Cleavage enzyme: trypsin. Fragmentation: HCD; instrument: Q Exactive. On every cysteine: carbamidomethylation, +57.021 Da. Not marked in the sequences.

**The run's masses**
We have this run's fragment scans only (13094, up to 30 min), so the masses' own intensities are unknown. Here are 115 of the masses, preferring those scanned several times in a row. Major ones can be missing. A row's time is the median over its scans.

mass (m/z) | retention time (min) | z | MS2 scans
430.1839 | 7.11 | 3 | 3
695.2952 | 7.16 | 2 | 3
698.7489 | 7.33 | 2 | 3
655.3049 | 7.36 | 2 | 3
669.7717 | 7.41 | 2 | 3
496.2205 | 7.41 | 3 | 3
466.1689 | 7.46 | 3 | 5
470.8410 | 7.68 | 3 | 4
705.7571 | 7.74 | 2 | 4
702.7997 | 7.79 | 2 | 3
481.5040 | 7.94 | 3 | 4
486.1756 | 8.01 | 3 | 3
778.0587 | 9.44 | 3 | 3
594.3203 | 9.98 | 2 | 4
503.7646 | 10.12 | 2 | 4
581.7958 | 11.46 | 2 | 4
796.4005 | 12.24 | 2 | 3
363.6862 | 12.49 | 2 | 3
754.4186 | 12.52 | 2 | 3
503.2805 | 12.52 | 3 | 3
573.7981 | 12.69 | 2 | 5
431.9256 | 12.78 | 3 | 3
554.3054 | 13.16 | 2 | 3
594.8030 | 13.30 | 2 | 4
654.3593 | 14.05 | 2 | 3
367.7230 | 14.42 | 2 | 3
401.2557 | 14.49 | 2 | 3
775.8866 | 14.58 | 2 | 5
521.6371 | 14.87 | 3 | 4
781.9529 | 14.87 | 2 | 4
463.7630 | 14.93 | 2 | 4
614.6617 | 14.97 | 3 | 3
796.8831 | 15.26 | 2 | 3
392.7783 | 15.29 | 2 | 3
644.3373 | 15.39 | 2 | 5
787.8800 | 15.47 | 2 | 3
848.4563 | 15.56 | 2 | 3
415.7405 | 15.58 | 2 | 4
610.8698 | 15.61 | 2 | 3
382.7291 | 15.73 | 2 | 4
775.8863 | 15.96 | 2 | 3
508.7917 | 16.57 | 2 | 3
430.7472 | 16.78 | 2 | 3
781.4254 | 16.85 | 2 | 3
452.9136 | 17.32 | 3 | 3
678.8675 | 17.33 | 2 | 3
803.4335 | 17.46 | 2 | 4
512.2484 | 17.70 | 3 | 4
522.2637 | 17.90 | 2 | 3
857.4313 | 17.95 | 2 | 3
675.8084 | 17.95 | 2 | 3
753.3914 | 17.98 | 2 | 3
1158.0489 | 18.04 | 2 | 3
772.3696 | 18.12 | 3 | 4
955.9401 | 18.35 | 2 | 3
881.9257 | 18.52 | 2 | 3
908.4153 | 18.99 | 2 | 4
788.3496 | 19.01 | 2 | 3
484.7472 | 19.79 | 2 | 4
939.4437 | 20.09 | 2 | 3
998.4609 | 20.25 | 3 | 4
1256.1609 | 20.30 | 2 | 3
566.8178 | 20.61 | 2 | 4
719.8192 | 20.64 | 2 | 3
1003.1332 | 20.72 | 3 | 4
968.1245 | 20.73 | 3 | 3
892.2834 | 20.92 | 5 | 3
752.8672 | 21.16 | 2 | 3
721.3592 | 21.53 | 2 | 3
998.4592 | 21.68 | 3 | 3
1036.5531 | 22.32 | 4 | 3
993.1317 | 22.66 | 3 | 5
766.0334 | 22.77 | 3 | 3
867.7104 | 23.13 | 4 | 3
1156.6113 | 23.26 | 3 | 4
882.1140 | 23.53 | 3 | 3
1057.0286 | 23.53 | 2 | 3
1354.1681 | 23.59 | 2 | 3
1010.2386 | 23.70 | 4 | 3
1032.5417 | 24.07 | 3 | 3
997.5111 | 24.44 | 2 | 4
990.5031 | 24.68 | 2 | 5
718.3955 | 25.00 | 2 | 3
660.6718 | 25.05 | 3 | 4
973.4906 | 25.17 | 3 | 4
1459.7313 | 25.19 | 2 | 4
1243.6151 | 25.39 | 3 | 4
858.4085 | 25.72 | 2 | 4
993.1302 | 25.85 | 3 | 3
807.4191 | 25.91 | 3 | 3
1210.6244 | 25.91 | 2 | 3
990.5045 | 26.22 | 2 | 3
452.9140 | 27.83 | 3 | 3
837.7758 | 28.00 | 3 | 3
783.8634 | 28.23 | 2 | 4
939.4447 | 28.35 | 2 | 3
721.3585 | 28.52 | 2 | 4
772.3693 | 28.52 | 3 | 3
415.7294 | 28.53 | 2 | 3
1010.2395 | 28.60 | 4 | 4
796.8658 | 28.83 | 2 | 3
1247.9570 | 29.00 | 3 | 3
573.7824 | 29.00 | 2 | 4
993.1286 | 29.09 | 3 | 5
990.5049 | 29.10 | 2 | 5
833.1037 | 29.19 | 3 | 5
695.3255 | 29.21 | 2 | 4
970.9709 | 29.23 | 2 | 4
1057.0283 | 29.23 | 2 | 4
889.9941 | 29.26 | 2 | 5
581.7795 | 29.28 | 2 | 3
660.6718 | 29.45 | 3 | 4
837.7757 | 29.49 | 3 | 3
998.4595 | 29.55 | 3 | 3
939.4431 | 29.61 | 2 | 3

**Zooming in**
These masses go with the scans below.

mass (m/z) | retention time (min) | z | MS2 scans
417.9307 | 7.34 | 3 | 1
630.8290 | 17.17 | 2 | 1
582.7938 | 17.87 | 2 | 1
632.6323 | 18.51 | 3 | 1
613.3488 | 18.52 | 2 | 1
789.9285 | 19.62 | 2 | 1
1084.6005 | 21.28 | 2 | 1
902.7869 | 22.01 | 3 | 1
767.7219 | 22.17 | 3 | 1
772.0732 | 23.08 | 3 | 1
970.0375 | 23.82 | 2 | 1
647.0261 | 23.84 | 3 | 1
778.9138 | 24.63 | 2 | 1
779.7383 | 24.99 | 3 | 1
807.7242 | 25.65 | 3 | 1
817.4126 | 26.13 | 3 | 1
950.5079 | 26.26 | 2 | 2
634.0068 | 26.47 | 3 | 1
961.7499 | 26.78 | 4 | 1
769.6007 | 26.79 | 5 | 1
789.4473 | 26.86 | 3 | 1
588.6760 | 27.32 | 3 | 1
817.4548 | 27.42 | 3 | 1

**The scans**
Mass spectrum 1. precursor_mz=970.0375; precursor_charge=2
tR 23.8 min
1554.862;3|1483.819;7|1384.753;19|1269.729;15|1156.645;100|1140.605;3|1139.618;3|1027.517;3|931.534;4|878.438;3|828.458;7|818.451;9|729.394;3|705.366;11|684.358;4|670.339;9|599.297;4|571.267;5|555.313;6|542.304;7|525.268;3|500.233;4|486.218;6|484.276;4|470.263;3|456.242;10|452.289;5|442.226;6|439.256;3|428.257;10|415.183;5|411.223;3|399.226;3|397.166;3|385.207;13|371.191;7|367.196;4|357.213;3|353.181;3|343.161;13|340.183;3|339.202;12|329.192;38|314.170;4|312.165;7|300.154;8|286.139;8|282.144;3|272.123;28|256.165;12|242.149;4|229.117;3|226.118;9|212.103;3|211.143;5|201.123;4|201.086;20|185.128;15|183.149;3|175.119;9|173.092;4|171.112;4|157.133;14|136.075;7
Peptide matches:
- AIAEAVDIPQILYNVPGR, probability 0.99
Labelled peaks:
136.08  imm Y
157.13  a2+
171.11  AV internal
173.09  AE-CO internal
175.12  y1+
183.15  IP-CO internal
185.13  b2+
201.09  AE internal
201.12  DI-CO internal
211.14  IP internal
226.12  PQ internal
229.12  DI internal
242.15  QI internal
256.17  b3+
272.12  AEA internal
282.14  EAV-H2O internal
286.14  AVD internal
300.15  EAV internal
312.17  y3-NH3+
314.17  IAE internal
329.19  y3+
339.20  IPQ internal
357.21  a4+
367.20  b4-H2O+
371.19  AEAV internal
385.21  b4+
399.23  AVDI internal
415.18  EAVD internal
428.26  y4+
452.29  IPQI internal
456.24  b5+
542.30  y5+
555.31  b6+
670.34  b7+
705.37  y6+
729.39  PQILYN internal
818.45  y7+
931.53  y8+
1139.62  y10-NH3+
1156.65  y10+
1269.73  y11+
1384.75  y12+
1483.82  y13+
1554.86  y14+

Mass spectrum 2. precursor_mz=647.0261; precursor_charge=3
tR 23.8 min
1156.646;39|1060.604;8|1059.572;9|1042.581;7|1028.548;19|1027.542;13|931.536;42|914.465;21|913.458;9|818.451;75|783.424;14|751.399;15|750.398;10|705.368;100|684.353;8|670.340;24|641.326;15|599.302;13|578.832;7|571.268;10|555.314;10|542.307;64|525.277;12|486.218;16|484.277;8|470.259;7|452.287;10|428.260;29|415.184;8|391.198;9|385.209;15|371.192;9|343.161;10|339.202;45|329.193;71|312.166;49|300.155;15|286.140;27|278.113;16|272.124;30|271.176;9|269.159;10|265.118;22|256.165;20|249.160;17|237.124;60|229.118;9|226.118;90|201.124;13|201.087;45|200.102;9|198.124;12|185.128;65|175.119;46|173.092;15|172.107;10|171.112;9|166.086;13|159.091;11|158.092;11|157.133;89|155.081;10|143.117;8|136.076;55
The same neutral mass as scan 1, in a different charge state and at about the same time. The peaks in common include scan 1's y1+, y3+, y4+, y5+, y6+, y7+, y8+ and y10+.
Peptide matches:
- AIAEAVDIPQILYNVPGR, probability 0.99
Labelled peaks:
136.08  imm Y
143.12  AV-CO internal
155.08  PG internal
157.13  a2+
158.09  y1-NH3+
171.11  AV internal
173.09  AE-CO internal
175.12  y1+
185.13  b2+
198.12  PQ-CO internal
201.09  AE internal
201.12  DI-CO internal
226.12  PQ internal
229.12  DI internal
256.17  b3+
272.12  AEA internal
278.11  YN internal
286.14  AVD internal
300.16  EAV internal
312.17  y3-NH3+
329.19  y3+
339.20  IPQ internal
371.19  AEAV internal
385.21  b4+
391.20  LYN internal
415.18  EAVD internal
428.26  y4+
452.29  IPQI internal
525.28  y5-NH3+
542.31  y5+
555.31  b6+
578.83  y10++
670.34  b7+
705.37  y6+
783.42  b8+
818.45  y7+
931.54  y8+
1156.65  y10+

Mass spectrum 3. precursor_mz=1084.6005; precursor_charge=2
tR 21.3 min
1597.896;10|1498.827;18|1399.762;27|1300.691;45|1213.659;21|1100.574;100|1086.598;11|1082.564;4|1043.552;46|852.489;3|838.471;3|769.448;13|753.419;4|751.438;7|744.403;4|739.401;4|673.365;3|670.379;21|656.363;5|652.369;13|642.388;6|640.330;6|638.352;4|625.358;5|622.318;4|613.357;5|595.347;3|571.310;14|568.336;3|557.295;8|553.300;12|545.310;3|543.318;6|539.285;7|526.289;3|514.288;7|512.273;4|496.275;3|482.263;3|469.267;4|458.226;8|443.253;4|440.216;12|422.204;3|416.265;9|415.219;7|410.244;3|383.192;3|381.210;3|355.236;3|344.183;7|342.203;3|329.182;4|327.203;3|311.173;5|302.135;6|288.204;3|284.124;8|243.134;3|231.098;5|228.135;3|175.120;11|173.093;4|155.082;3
Peptide matches:
- GVATEIVVVSIGPTTAQEQLR, probability 0.99
Labelled peaks:
155.08  GP internal
173.09  AT internal
175.12  y1+
228.14  b3+
231.10  TE internal
243.13  EI internal
284.12  ATE-H2O internal
288.20  y2+
302.14  ATE internal
311.17  b4-H2O+
329.18  b4+
342.20  EIV internal
344.18  TEI internal
415.22  ATEI internal
416.27  y3+
440.22  b5-H2O+
443.25  TEIV internal
458.23  b5+
543.32  a6+
545.31  y4+
553.30  b6-H2O+
571.31  b6+
642.39  a7+
652.37  b7-H2O+
670.38  b7+
673.37  y5+
744.40  y6+
751.44  b8-H2O+
769.45  b8+
1043.55  y9+
1082.56  y10-H2O+
1100.57  y10+
1213.66  y11+
1300.69  y12+
1399.76  y13+
1498.83  y14+
1597.90  y15+

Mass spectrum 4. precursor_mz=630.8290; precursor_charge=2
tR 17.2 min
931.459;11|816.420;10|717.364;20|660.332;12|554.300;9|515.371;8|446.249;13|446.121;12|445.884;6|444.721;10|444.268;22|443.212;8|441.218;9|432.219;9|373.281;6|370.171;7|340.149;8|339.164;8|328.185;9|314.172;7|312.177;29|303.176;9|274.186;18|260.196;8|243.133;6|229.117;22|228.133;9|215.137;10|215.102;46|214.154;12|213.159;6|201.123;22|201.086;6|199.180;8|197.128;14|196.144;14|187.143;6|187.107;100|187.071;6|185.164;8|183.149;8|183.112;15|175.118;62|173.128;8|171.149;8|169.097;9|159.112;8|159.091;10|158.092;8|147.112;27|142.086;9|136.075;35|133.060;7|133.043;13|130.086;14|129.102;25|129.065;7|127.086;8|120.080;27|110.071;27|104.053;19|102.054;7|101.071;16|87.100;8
Peptide matches:
- IDCDADVVILK, probability 0.90
Labelled peaks:
129.10  y1-H2O+
130.09  y1-NH3+
133.04  imm C(cam)
147.11  y1+
201.12  a2+
229.12  b2+
260.20  y2+
373.28  y3+

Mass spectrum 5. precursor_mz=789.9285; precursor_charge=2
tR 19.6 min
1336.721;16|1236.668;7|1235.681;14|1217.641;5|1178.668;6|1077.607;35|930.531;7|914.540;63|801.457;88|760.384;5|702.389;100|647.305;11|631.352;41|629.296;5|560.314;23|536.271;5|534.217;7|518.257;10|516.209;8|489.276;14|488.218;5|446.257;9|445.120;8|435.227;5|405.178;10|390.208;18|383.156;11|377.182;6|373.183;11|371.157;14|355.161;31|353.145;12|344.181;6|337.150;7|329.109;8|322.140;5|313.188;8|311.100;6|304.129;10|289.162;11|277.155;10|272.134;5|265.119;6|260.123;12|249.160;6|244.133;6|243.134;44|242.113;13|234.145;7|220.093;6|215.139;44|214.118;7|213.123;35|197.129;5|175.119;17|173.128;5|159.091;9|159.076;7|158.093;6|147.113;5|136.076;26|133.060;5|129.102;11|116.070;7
Peptide matches:
- IETGTYLVAAAVTGGR, probability 0.99
Labelled peaks:
136.08  imm Y
158.09  y1-NH3+
159.08  TG internal
175.12  y1+
214.12  AAA internal
215.14  a2+
242.11  TGT-H2O internal
243.13  b2+
249.16  YL-CO internal
260.12  TGT internal
265.12  TY internal
272.13  y3-NH3+
277.16  YL internal
289.16  y3+
304.13  GTY-H2O internal
313.19  VAAA internal
322.14  GTY internal
344.18  b3+
373.18  y4-NH3+
390.21  y4+
489.28  y5+
560.31  y6+
631.35  y7+
647.31  b6-H2O+
702.39  y8+
760.38  b7-H2O+
801.46  y9+
914.54  y10+
1077.61  y11+
1235.68  y13+
1336.72  y14+

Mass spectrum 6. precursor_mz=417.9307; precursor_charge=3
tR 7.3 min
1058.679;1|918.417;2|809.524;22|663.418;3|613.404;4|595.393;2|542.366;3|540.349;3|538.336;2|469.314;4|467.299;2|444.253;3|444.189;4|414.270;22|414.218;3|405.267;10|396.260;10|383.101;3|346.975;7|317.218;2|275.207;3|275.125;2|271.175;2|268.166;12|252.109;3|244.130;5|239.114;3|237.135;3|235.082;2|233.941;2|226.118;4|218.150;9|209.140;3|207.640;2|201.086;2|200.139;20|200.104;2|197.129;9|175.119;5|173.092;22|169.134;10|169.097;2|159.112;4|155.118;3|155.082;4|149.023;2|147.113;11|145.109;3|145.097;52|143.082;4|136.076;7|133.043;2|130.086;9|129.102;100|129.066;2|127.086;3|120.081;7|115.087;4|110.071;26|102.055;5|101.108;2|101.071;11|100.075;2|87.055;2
Peptide matches:
- TAVAKPAAKPVAK, probability 0.95
Labelled peaks:
101.11  imm K
129.10  y1-H2O+
130.09  y1-NH3+
145.10  a2+
147.11  y1+
155.08  b2-H2O+
159.11  y3++
173.09  b2+
200.14  y2-H2O+
207.64  y4++
218.15  y2+
268.17  PVA internal
271.18  AAK internal
317.22  y3+
396.26  y4-H2O+
414.27  y4+
540.35  y11++
542.37  y5+
613.40  y6+

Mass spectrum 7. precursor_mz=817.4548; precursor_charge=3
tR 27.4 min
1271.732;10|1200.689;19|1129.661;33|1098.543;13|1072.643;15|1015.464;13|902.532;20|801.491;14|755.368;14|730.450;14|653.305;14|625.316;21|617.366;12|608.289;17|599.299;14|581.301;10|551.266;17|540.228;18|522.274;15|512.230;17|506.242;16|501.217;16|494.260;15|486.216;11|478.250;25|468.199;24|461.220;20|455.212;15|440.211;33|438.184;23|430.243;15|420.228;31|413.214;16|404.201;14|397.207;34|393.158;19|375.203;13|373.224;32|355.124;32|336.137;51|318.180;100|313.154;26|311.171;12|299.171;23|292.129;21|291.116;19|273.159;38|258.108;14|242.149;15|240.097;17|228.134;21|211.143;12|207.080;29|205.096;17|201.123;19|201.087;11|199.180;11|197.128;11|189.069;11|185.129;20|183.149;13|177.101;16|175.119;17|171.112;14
Peptide matches:
- EQDILPLADALAAGGLTALEVTLR, probability 0.99
Labelled peaks:
175.12  y1+
240.10  b2-H2O+
258.11  b2+
355.12  b3-H2O+
486.22  b4+
581.30  b5-H2O+
599.30  b5+
617.37  y5+
730.45  y6+
801.49  y7+
902.53  y8+
1072.64  y10+
1129.66  y11+
1200.69  y12+
1271.73  y13+

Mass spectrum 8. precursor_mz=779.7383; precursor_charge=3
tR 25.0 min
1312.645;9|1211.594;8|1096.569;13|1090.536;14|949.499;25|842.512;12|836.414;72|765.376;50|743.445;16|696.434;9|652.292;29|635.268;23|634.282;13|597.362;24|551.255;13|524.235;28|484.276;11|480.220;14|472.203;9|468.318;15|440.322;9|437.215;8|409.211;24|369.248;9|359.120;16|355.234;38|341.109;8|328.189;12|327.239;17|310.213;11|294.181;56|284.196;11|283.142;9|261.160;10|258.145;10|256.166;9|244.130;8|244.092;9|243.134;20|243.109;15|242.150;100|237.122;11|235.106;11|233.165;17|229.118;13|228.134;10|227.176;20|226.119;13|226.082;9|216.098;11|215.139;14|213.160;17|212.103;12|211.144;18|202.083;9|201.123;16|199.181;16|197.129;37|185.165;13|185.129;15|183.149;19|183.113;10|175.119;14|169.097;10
Peptide matches:
- AAVLLEVNSQTDFLALQDDFK, probability 0.99
Labelled peaks:
185.13  LA internal
185.17  VL-CO internal
199.18  LL-CO internal
201.12  EV-CO internal
202.08  NS internal
213.16  VL internal
215.14  LE-CO internal
216.10  SQ internal
227.18  LL internal
229.12  EV internal
233.17  FL-CO internal
242.15  b3+
243.13  LE internal
244.09  QD internal
261.16  FL internal
284.20  AVL internal
294.18  y2+
327.24  a4+
355.23  b4+
359.12  QDD internal
409.21  y3+
440.32  a5+
468.32  b5+
472.20  LQDD internal
524.24  y4+
597.36  b6+
634.28  y5-H2O+
635.27  y5-NH3+
652.29  y5+
696.43  b7+
765.38  y6+
836.41  y7+
949.50  y8+
1096.57  y9+
1211.59  y10+
1312.65  y11+

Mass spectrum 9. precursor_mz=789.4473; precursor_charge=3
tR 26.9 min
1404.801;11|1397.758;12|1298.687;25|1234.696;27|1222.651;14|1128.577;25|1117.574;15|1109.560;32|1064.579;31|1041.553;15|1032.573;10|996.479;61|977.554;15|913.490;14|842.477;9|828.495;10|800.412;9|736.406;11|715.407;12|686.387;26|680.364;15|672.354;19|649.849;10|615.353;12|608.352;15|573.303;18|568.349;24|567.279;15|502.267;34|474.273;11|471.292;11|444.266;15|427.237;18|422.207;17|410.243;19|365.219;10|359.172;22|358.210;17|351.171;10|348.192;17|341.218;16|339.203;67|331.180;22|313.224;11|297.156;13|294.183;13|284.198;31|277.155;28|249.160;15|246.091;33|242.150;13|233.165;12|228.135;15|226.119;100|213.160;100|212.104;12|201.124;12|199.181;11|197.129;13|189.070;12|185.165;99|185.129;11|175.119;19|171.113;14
Peptide matches:
- IVAPQLYIAVGISGAIQHLAGM[Oxidation]K, probability 0.99
Labelled peaks:
185.17  a2+
213.16  b2+
228.14  AVG internal
242.15  GAI internal
284.20  b3+
297.16  APQ internal
339.20  PQL internal
341.22  IAVG internal
348.19  YIA internal
351.17  y3+
358.21  y4-CH4SO+
410.24  APQL internal
422.21  y4+
471.29  y5-CH4SO+
502.27  PQLY internal
608.35  y6-CH4SO+
615.35  PQLYI internal
649.85  y13++
672.35  y6+
686.39  PQLYIA internal
736.41  y7-CH4SO+
800.41  y7+
913.49  y8+
977.55  y10-CH4SO+
1041.55  y10+
1064.58  y11-CH4SO+
1128.58  y11+
1234.70  y13-CH4SO+
1298.69  y13+
1397.76  y14+
1404.80  y15-CH4SO+

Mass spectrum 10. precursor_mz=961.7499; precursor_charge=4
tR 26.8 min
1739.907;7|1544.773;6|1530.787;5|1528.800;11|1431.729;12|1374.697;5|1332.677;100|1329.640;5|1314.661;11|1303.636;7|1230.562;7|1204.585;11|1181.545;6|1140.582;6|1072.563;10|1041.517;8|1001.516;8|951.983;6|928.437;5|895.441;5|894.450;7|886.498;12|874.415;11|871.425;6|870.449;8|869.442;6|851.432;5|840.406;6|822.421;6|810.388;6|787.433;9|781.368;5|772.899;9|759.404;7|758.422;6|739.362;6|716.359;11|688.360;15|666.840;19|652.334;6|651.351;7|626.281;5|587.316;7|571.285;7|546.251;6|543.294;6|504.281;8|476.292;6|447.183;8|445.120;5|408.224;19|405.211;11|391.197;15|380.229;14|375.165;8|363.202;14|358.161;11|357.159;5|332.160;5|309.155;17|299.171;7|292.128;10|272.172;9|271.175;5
Peptide matches:
- VGAYLFVDMAHVAGLVAAGVYPNPVPYADVVTTTTHK, probability 0.99
Labelled peaks:
292.13  GAY internal
299.17  VAAG internal
309.16  PNP internal
332.16  PYA internal
363.20  a4+
375.17  YPN internal
391.20  b4+
405.21  GAYL internal
408.22  PNPV internal
504.28  b5+
546.25  PYADV internal
587.32  y5+
651.35  b6+
652.33  b12++
666.84  y12++
688.36  y6+
716.36  b14++
772.90  b15++
787.43  y7+
822.42  b16++
870.45  y16++
886.50  y8+
951.98  y17++
1001.52  y9+
1072.56  y10+
1204.59  b11+
1303.64  b12+
1314.66  y12-H2O+
1332.68  y12+
1374.70  b13+
1431.73  b14+
1528.80  y14+
1544.77  b15+
1739.91  y16+

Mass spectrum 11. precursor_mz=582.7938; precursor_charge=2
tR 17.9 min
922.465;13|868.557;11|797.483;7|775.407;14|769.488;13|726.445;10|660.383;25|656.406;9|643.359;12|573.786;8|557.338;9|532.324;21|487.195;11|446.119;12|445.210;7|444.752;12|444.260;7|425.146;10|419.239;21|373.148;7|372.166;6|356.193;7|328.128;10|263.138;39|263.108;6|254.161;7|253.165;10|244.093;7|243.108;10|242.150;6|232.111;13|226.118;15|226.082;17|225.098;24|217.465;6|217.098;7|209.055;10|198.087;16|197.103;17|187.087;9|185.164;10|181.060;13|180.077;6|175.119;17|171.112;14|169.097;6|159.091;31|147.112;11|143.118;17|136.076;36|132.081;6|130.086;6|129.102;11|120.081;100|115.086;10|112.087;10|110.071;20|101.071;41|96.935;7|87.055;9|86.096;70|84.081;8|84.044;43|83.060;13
Peptide matches:
- QNFDQIRPF, probability 0.99
Labelled peaks:
84.04  imm Q-NH3
86.10  imm L/I
87.06  imm N
101.07  a1+
112.09  imm R-NH3
120.08  imm F
225.10  b2-H2O+
226.08  b2-NH3+
242.15  QI internal
243.11  b2+
244.09  DQ internal
254.16  RP internal
263.14  y2+
372.17  b3-H2O+
373.15  b3-NH3+
419.24  y3+
487.20  b4-H2O+
532.32  y4+
573.79  p-H2O++
643.36  y5-NH3+
660.38  y5+
775.41  y6+

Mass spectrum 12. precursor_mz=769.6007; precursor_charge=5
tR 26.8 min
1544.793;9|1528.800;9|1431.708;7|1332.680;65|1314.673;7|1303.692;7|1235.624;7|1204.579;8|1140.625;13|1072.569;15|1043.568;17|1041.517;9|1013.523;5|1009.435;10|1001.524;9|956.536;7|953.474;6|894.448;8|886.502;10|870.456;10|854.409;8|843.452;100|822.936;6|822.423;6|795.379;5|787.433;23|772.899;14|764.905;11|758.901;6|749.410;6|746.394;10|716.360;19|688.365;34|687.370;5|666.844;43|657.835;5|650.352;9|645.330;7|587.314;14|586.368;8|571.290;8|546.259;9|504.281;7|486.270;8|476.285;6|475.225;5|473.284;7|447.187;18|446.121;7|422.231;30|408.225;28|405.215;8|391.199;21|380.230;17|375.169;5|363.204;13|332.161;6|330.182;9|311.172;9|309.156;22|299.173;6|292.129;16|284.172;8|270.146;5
Same neutral mass as scan 10, in a different charge state and at about the same time. Recurring here: that scan's y7+, y8+, y9+, y10+, y12+, y12++, y14+ and y16++.
Peptide matches:
- VGAYLFVDMAHVAGLVAAGVYPNPVPYADVVTTTTHK, probability 0.99
Labelled peaks:
284.17  y2+
292.13  GAY internal
299.17  VAAG internal
309.16  PNP internal
311.17  NPV internal
332.16  PYA internal
363.20  a4+
375.17  YPN internal
391.20  b4+
405.22  GAYL internal
408.23  PNPV internal
447.19  PYAD internal
476.29  a5+
486.27  y4+
504.28  b5+
546.26  PYADV internal
587.31  y5+
657.84  y12-H2O++
666.84  y12++
688.37  y6+
716.36  b14++
764.91  y14++
772.90  b15++
787.43  y7+
822.42  b16++
870.46  y16++
886.50  y8+
1001.52  y9+
1072.57  y10+
1204.58  b11+
1235.62  y11+
1314.67  y12-H2O+
1332.68  y12+
1431.71  b14+
1528.80  y14+
1544.79  b15+

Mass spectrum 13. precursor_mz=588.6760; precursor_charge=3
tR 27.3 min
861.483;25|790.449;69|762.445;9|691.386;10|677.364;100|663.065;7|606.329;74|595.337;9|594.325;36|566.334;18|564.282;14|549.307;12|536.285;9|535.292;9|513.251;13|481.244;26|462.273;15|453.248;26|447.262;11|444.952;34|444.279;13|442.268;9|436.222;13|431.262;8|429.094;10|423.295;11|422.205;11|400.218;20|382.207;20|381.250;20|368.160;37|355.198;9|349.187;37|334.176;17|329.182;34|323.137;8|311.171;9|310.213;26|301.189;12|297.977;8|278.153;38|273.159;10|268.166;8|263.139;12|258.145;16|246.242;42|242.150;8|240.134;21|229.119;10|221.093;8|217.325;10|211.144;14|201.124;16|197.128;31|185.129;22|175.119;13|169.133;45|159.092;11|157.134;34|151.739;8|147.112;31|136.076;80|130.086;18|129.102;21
Peptide matches:
- FGYILPVLALAGSLAMK, probability 0.99
Labelled peaks:
129.10  y1-H2O+
130.09  y1-NH3+
136.08  imm Y
147.11  y1+
157.13  LA-CO internal
169.13  PV-CO internal
185.13  LA internal
197.13  PV internal
201.12  SL internal
211.14  LP internal
221.09  GY internal
240.13  GSL-H2O internal
242.15  LAG internal
258.15  GSL internal
278.15  y2+
310.21  LPV internal
329.18  LAGS internal
334.18  GYI internal
349.19  y3+
368.16  b3+
381.25  PVLA internal
423.30  ILPV internal
447.26  GYIL internal
453.25  a4+
462.27  y4+
481.24  b4+
549.31  y5+
566.33  a5+
594.33  b5+
606.33  y6+
677.36  y7+
691.39  b6+
790.45  b7+
861.48  y9+

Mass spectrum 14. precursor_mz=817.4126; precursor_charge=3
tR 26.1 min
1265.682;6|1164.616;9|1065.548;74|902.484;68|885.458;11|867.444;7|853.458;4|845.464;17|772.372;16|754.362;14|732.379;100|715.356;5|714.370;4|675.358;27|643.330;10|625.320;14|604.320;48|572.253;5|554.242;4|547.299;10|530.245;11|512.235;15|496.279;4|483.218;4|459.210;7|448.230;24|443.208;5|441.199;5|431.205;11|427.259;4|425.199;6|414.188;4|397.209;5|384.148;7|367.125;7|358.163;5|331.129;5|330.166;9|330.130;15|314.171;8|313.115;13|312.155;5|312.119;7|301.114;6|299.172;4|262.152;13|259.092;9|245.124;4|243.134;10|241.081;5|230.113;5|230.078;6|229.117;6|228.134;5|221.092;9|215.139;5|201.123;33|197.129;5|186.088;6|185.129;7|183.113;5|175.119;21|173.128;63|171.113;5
Peptide matches:
- TVEEALEIANDTVYGLGAGVWSR, probability 0.99
Labelled peaks:
171.11  GL internal
173.13  a2+
175.12  y1+
183.11  b2-H2O+
185.13  AL internal
186.09  AN internal
201.12  b2+
215.14  LE-CO internal
221.09  YG internal
228.13  GLG internal
229.12  VE internal
230.08  ND internal
241.08  EE-H2O internal
243.13  LE internal
245.12  y2-NH3+
259.09  EE internal
262.15  y2+
299.17  IAN internal
301.11  AND internal
312.12  EEA-H2O internal
312.16  b3-H2O+
314.17  EAL internal
330.13  EEA internal
330.17  b3+
358.16  VEE internal
427.26  ALEI internal
431.21  y3-NH3+
441.20  b4-H2O+
448.23  y3+
459.21  b4+
512.24  b5-H2O+
530.25  b5+
547.30  y4+
604.32  y5+
625.32  b6-H2O+
643.33  b6+
675.36  y6+
714.37  y7-H2O+
715.36  y7-NH3+
732.38  y7+
754.36  b7-H2O+
772.37  b7+
845.46  y8+
867.44  b8-H2O+
885.46  b8+
902.48  y9+
1065.55  y10+
1164.62  y11+

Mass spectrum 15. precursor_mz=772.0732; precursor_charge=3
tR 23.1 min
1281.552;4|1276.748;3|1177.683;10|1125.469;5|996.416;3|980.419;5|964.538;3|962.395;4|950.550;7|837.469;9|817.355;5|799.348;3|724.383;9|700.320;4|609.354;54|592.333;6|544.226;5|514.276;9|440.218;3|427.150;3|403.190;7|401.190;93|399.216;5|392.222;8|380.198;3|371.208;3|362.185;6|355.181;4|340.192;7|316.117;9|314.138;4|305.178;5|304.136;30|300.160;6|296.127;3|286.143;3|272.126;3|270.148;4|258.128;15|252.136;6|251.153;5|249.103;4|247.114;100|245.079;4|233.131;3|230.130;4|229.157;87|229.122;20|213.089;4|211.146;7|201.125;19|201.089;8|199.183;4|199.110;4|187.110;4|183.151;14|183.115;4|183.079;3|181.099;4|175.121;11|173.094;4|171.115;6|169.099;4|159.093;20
Peptide matches:
- AGPTDGEAPIEVGGLLLDPISHR, probability 0.90
Labelled peaks:
175.12  y1+
305.18  y5++
399.22  y3+
592.33  y5-NH3+
609.35  y5+
724.38  y6+
837.47  y7+
950.55  y8+
1177.68  y11+
1276.75  y12+

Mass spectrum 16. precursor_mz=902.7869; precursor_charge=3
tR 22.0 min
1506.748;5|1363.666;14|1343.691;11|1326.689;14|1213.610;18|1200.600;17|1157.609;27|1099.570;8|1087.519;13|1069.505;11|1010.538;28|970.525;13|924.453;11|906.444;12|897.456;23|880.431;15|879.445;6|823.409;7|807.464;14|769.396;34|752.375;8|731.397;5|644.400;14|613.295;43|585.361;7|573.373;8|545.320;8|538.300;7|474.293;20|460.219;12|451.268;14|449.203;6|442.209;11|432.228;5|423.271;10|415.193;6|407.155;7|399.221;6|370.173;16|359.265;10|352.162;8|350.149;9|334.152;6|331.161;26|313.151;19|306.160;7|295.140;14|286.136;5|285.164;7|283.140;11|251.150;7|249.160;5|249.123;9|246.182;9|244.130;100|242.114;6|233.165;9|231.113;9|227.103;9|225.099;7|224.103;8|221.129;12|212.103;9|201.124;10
Peptide matches:
- SLLHSNGNTYLYWFLQRPGQSPQ, probability 0.99
Labelled peaks:
201.12  b2+
225.10  HS internal
227.10  y2-NH3+
244.13  y2+
251.15  LH internal
283.14  PGQ internal
313.15  y3-H2O+
331.16  y3+
350.15  YW internal
370.17  PGQS internal
423.27  a4+
451.27  b4+
538.30  b5+
545.32  FLQR internal
613.30  y6+
752.38  y7-NH3+
769.40  y7+
823.41  b8+
879.45  y8-H2O+
880.43  y8-NH3+
897.46  y8+
906.44  b9-H2O+
924.45  b9+
1010.54  y9+
1069.51  b10-H2O+
1087.52  b10+
1157.61  y10+
1200.60  b11+
1343.69  y11+
1363.67  b12+
1506.75  y12+

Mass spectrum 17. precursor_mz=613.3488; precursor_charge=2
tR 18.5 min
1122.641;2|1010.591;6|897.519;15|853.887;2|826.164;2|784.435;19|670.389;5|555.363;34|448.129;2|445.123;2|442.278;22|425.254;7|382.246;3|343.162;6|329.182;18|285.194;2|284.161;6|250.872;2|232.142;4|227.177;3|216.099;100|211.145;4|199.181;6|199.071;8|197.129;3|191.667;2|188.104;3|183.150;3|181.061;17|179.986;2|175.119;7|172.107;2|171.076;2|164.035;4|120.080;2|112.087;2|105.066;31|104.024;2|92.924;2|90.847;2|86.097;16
Peptide matches:
- SQIINDLPLGR, probability 0.99
Labelled peaks:
86.10  imm L/I
112.09  imm R-NH3
175.12  y1+
183.15  LP-CO internal
188.10  a2+
199.07  b2-NH3+
199.18  II-CO internal
211.15  LP internal
216.10  b2+
227.18  II internal
232.14  y2+
329.18  b3+
343.16  IND internal
425.25  y4-NH3+
442.28  y4+
555.36  y5+
670.39  y6+
897.52  y8+
1010.59  y9+

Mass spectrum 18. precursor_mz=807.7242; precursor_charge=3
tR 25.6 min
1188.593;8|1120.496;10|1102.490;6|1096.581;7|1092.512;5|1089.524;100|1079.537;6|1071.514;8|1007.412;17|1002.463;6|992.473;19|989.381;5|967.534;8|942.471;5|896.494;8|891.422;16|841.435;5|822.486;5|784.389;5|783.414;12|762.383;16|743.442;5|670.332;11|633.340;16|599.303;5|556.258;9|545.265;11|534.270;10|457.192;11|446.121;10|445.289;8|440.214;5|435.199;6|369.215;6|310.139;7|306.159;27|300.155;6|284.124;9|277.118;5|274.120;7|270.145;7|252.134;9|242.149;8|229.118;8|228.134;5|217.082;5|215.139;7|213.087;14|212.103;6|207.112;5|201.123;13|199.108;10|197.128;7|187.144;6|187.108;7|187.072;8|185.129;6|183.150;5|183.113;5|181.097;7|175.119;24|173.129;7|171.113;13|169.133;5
Peptide matches:
- LAGMEDGFGEILVPTEEVVEMR, probability 0.99
Labelled peaks:
169.13  VP-CO internal
171.11  PT-CO internal
175.12  y1+
181.10  PT-H2O internal
185.13  b2+
187.07  GE internal
197.13  VP internal
199.11  PT internal
201.12  EV-CO internal
229.12  EV internal
242.15  b3+
300.16  GEI internal
306.16  y2+
435.20  y3+
457.19  PTEE internal
534.27  y4+
545.27  y9++
556.26  PTEEV internal
633.34  y5+
762.38  y6+
891.42  y7+
992.47  y8+
1007.41  b10+
1071.51  y9-H2O+
1089.52  y9+
1102.49  b11-H2O+
1120.50  b11+
1188.59  y10+
Probably co-isolated: VGSFEQALIAYFNR (2+), giving y5+ 670.33, y6+ 783.41, y7+ 896.49, y8+ 967.53

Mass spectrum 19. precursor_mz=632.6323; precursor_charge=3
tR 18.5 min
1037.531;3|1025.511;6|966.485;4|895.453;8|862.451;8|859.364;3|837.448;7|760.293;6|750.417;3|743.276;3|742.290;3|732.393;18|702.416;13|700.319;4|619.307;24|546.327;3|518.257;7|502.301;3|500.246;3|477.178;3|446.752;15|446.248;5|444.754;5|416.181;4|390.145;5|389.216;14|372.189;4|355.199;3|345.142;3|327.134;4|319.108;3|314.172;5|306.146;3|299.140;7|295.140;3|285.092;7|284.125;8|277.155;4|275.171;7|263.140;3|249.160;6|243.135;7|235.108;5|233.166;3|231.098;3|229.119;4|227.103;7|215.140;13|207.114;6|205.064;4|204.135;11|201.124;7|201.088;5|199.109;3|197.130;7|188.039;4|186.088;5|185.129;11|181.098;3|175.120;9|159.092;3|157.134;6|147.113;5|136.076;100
Peptide matches:
- GM[Oxidation]NASPEGVAAYLTENAGK, probability 0.99
Labelled peaks:
136.08  imm Y
147.11  y1+
186.09  NA internal
197.13  LT-H2O internal
199.11  PE-CO internal
204.14  y2+
205.06  b2+
207.11  AY-CO internal
215.14  LT internal
227.10  PE internal
231.10  TE internal
235.11  AY internal
249.16  YL-CO internal
275.17  y3+
277.16  YL internal
284.13  PEG internal
306.15  AAY internal
319.11  b3+
345.14  TEN internal
372.19  y4-NH3+
389.22  y4+
390.15  b4+
416.18  TENA internal
477.18  b5+
500.25  y5-H2O+
518.26  y5+
619.31  y6+
732.39  y7+
742.29  b8-H2O+
743.28  b8-NH3+
760.29  b8+
859.36  b9+
895.45  y8+
966.49  y9+
1037.53  y10+

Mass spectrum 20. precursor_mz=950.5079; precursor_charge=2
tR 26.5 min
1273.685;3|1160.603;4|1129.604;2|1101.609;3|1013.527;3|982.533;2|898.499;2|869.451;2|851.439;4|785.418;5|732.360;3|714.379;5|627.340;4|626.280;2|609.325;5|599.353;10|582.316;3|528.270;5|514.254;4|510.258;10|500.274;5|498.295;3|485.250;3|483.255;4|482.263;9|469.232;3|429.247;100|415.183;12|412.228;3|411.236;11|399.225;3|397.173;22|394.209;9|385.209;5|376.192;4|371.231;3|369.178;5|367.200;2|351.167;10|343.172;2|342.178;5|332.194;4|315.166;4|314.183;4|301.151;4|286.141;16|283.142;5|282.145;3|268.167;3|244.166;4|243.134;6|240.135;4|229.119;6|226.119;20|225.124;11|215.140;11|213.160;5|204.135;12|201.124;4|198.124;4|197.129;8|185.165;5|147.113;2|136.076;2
Peptide matches:
- ELGDIVLFDIADGIPQGK, probability 0.99
Labelled peaks:
147.11  y1+
185.17  IV-CO internal
198.12  PQ-CO internal
201.12  DI-CO internal
204.14  y2+
213.16  IV internal
215.14  a2+
225.12  b2-H2O+
226.12  PQ internal
229.12  DI internal
243.13  b2+
268.17  GIP internal
282.15  b3-H2O+
283.14  PQG internal
286.14  LGD internal
314.18  y3-H2O+
315.17  y3-NH3+
332.19  y3+
385.21  GDIV internal
397.17  b4-H2O+
399.23  LGDI internal
411.24  y4-H2O+
415.18  b4+
429.25  y4+
500.27  a5+
510.26  b5-H2O+
528.27  b5+
599.35  y6+
609.33  b6-H2O+
627.34  b6+
714.38  y7+
785.42  y8+
898.50  y9+
1013.53  y10+
1160.60  y11+
1273.69  y12+

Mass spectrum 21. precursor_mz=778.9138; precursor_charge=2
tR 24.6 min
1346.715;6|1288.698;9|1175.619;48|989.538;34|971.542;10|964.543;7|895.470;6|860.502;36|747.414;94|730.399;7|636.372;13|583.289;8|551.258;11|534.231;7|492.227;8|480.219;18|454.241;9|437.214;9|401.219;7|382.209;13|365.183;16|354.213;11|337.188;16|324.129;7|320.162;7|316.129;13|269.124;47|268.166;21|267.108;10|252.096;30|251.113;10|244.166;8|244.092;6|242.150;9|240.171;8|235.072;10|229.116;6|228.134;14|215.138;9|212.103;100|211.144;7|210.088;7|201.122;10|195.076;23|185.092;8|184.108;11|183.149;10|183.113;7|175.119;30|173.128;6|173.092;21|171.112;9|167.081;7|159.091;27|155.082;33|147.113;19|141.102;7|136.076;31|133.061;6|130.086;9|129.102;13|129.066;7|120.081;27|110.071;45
Peptide matches:
- NPGLWELPFGVTAR, probability 0.99
Labelled peaks:
120.08  imm F
155.08  PG internal
159.09  imm W
171.11  GL internal
173.09  TA internal
173.13  VT-CO internal
175.12  y1+
183.11  VT-H2O internal
183.15  LP-CO internal
184.11  a2+
195.08  b2-NH3+
201.12  VT internal
211.14  LP internal
212.10  b2+
251.11  b3-H2O+
252.10  b3-NH3+
268.17  PGL internal
269.12  b3+
316.13  WE internal
354.21  a4+
365.18  b4-NH3+
382.21  b4+
401.22  PFGV internal
454.24  PGLW internal
551.26  b5-NH3+
583.29  PGLWE internal
747.41  y7+
860.50  y8+
971.54  y9-H2O+
989.54  y9+
1175.62  y10+
1288.70  y11+

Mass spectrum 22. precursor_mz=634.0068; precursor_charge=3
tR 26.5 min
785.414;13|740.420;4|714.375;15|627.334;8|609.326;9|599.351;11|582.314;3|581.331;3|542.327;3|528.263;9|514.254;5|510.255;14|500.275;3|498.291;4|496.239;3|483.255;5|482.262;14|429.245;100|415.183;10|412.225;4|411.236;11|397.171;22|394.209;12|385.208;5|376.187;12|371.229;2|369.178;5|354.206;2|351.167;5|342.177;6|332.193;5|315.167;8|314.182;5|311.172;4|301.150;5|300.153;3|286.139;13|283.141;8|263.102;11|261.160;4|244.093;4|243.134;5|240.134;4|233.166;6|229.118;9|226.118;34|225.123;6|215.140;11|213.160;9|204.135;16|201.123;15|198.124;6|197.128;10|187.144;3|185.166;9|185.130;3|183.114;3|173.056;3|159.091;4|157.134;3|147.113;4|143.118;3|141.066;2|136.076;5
Same neutral mass as scan 20, in a different charge state and at about the same time. Recurring here: that scan's b6+, y1+, y2+, y3+, y4+, y6+, y7+ and y8+.
Peptide matches:
- ELGDIVLFDIADGIPQGK, probability 0.99
Labelled peaks:
147.11  y1+
157.13  IA-CO internal
173.06  GD internal
185.13  IA internal
185.17  IV-CO internal
198.12  PQ-CO internal
201.12  DI-CO internal
204.14  y2+
213.16  IV internal
215.14  a2+
225.12  b2-H2O+
226.12  PQ internal
229.12  DI internal
233.17  LF-CO internal
243.13  b2+
244.09  ADG internal
261.16  LF internal
263.10  FD internal
283.14  PQG internal
286.14  LGD internal
300.15  b3+
314.18  y3-H2O+
315.17  y3-NH3+
332.19  y3+
376.19  LFD internal
385.21  GDIV internal
397.17  b4-H2O+
411.24  y4-H2O+
415.18  b4+
429.25  y4+
510.26  b5-H2O+
528.26  b5+
542.33  y5+
599.35  y6+
609.33  b6-H2O+
627.33  b6+
714.38  y7+
740.42  b7+
785.41  y8+

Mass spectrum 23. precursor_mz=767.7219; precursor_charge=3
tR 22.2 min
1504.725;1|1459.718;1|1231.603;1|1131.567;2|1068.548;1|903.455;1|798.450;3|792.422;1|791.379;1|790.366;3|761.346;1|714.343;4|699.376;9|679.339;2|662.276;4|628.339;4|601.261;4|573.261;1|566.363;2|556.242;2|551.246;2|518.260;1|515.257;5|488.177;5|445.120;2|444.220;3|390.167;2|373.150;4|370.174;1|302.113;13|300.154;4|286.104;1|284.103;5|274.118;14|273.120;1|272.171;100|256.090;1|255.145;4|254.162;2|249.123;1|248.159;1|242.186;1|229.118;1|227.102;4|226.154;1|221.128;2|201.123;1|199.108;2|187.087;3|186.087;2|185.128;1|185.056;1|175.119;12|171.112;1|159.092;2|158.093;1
Peptide matches:
- DWADLLKPEYSGQVALAGDPR, probability 0.99
Labelled peaks:
158.09  y1-NH3+
159.09  imm W
171.11  VA internal
175.12  y1+
185.13  AL internal
186.09  GQ internal
199.11  PE-CO internal
201.12  DL-CO internal
226.15  KP internal
227.10  PE internal
229.12  DL internal
242.19  LK internal
254.16  y2-H2O+
255.15  y2-NH3+
272.17  y2+
273.12  SGQ internal
274.12  a2+
284.10  b2-H2O+
300.15  ADL internal
302.11  b2+
370.17  y3-NH3+
373.15  b3+
390.17  PEY internal
444.22  y4+
488.18  b4+
515.26  y5+
518.26  KPEY internal
601.26  b5+
628.34  y6+
662.28  PEYSGQ internal
699.38  y7+
714.34  b6+
798.45  y8+
1231.60  b10+
1459.72  y14+

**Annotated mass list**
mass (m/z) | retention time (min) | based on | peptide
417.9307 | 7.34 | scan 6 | TAVAKPAAKPVAK
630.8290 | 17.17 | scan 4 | IDCDADVVILK
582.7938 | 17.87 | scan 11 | QNFDQIRPF
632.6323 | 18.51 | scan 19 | GM[Oxidation]NASPEGVAAYLTENAGK
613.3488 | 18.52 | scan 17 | SQIINDLPLGR
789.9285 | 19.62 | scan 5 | IETGTYLVAAAVTGGR
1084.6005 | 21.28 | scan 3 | GVATEIVVVSIGPTTAQEQLR
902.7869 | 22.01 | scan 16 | SLLHSNGNTYLYWFLQRPGQSPQ
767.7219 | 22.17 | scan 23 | DWADLLKPEYSGQVALAGDPR
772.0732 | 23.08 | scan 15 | AGPTDGEAPIEVGGLLLDPISHR
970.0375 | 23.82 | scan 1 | AIAEAVDIPQILYNVPGR
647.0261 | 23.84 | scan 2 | AIAEAVDIPQILYNVPGR
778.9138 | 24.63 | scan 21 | NPGLWELPFGVTAR
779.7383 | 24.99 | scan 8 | AAVLLEVNSQTDFLALQDDFK
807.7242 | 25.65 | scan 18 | LAGMEDGFGEILVPTEEVVEMR
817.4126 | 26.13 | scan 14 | TVEEALEIANDTVYGLGAGVWSR
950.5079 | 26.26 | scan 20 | ELGDIVLFDIADGIPQGK
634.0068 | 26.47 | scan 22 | ELGDIVLFDIADGIPQGK
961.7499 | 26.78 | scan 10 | VGAYLFVDMAHVAGLVAAGVYPNPVPYADVVTTTTHK
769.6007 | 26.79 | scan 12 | VGAYLFVDMAHVAGLVAAGVYPNPVPYADVVTTTTHK
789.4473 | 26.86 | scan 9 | IVAPQLYIAVGISGAIQHLAGM[Oxidation]K
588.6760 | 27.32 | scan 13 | FGYILPVLALAGSLAMK
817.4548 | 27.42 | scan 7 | EQDILPLADALAAGGLTALEVTLR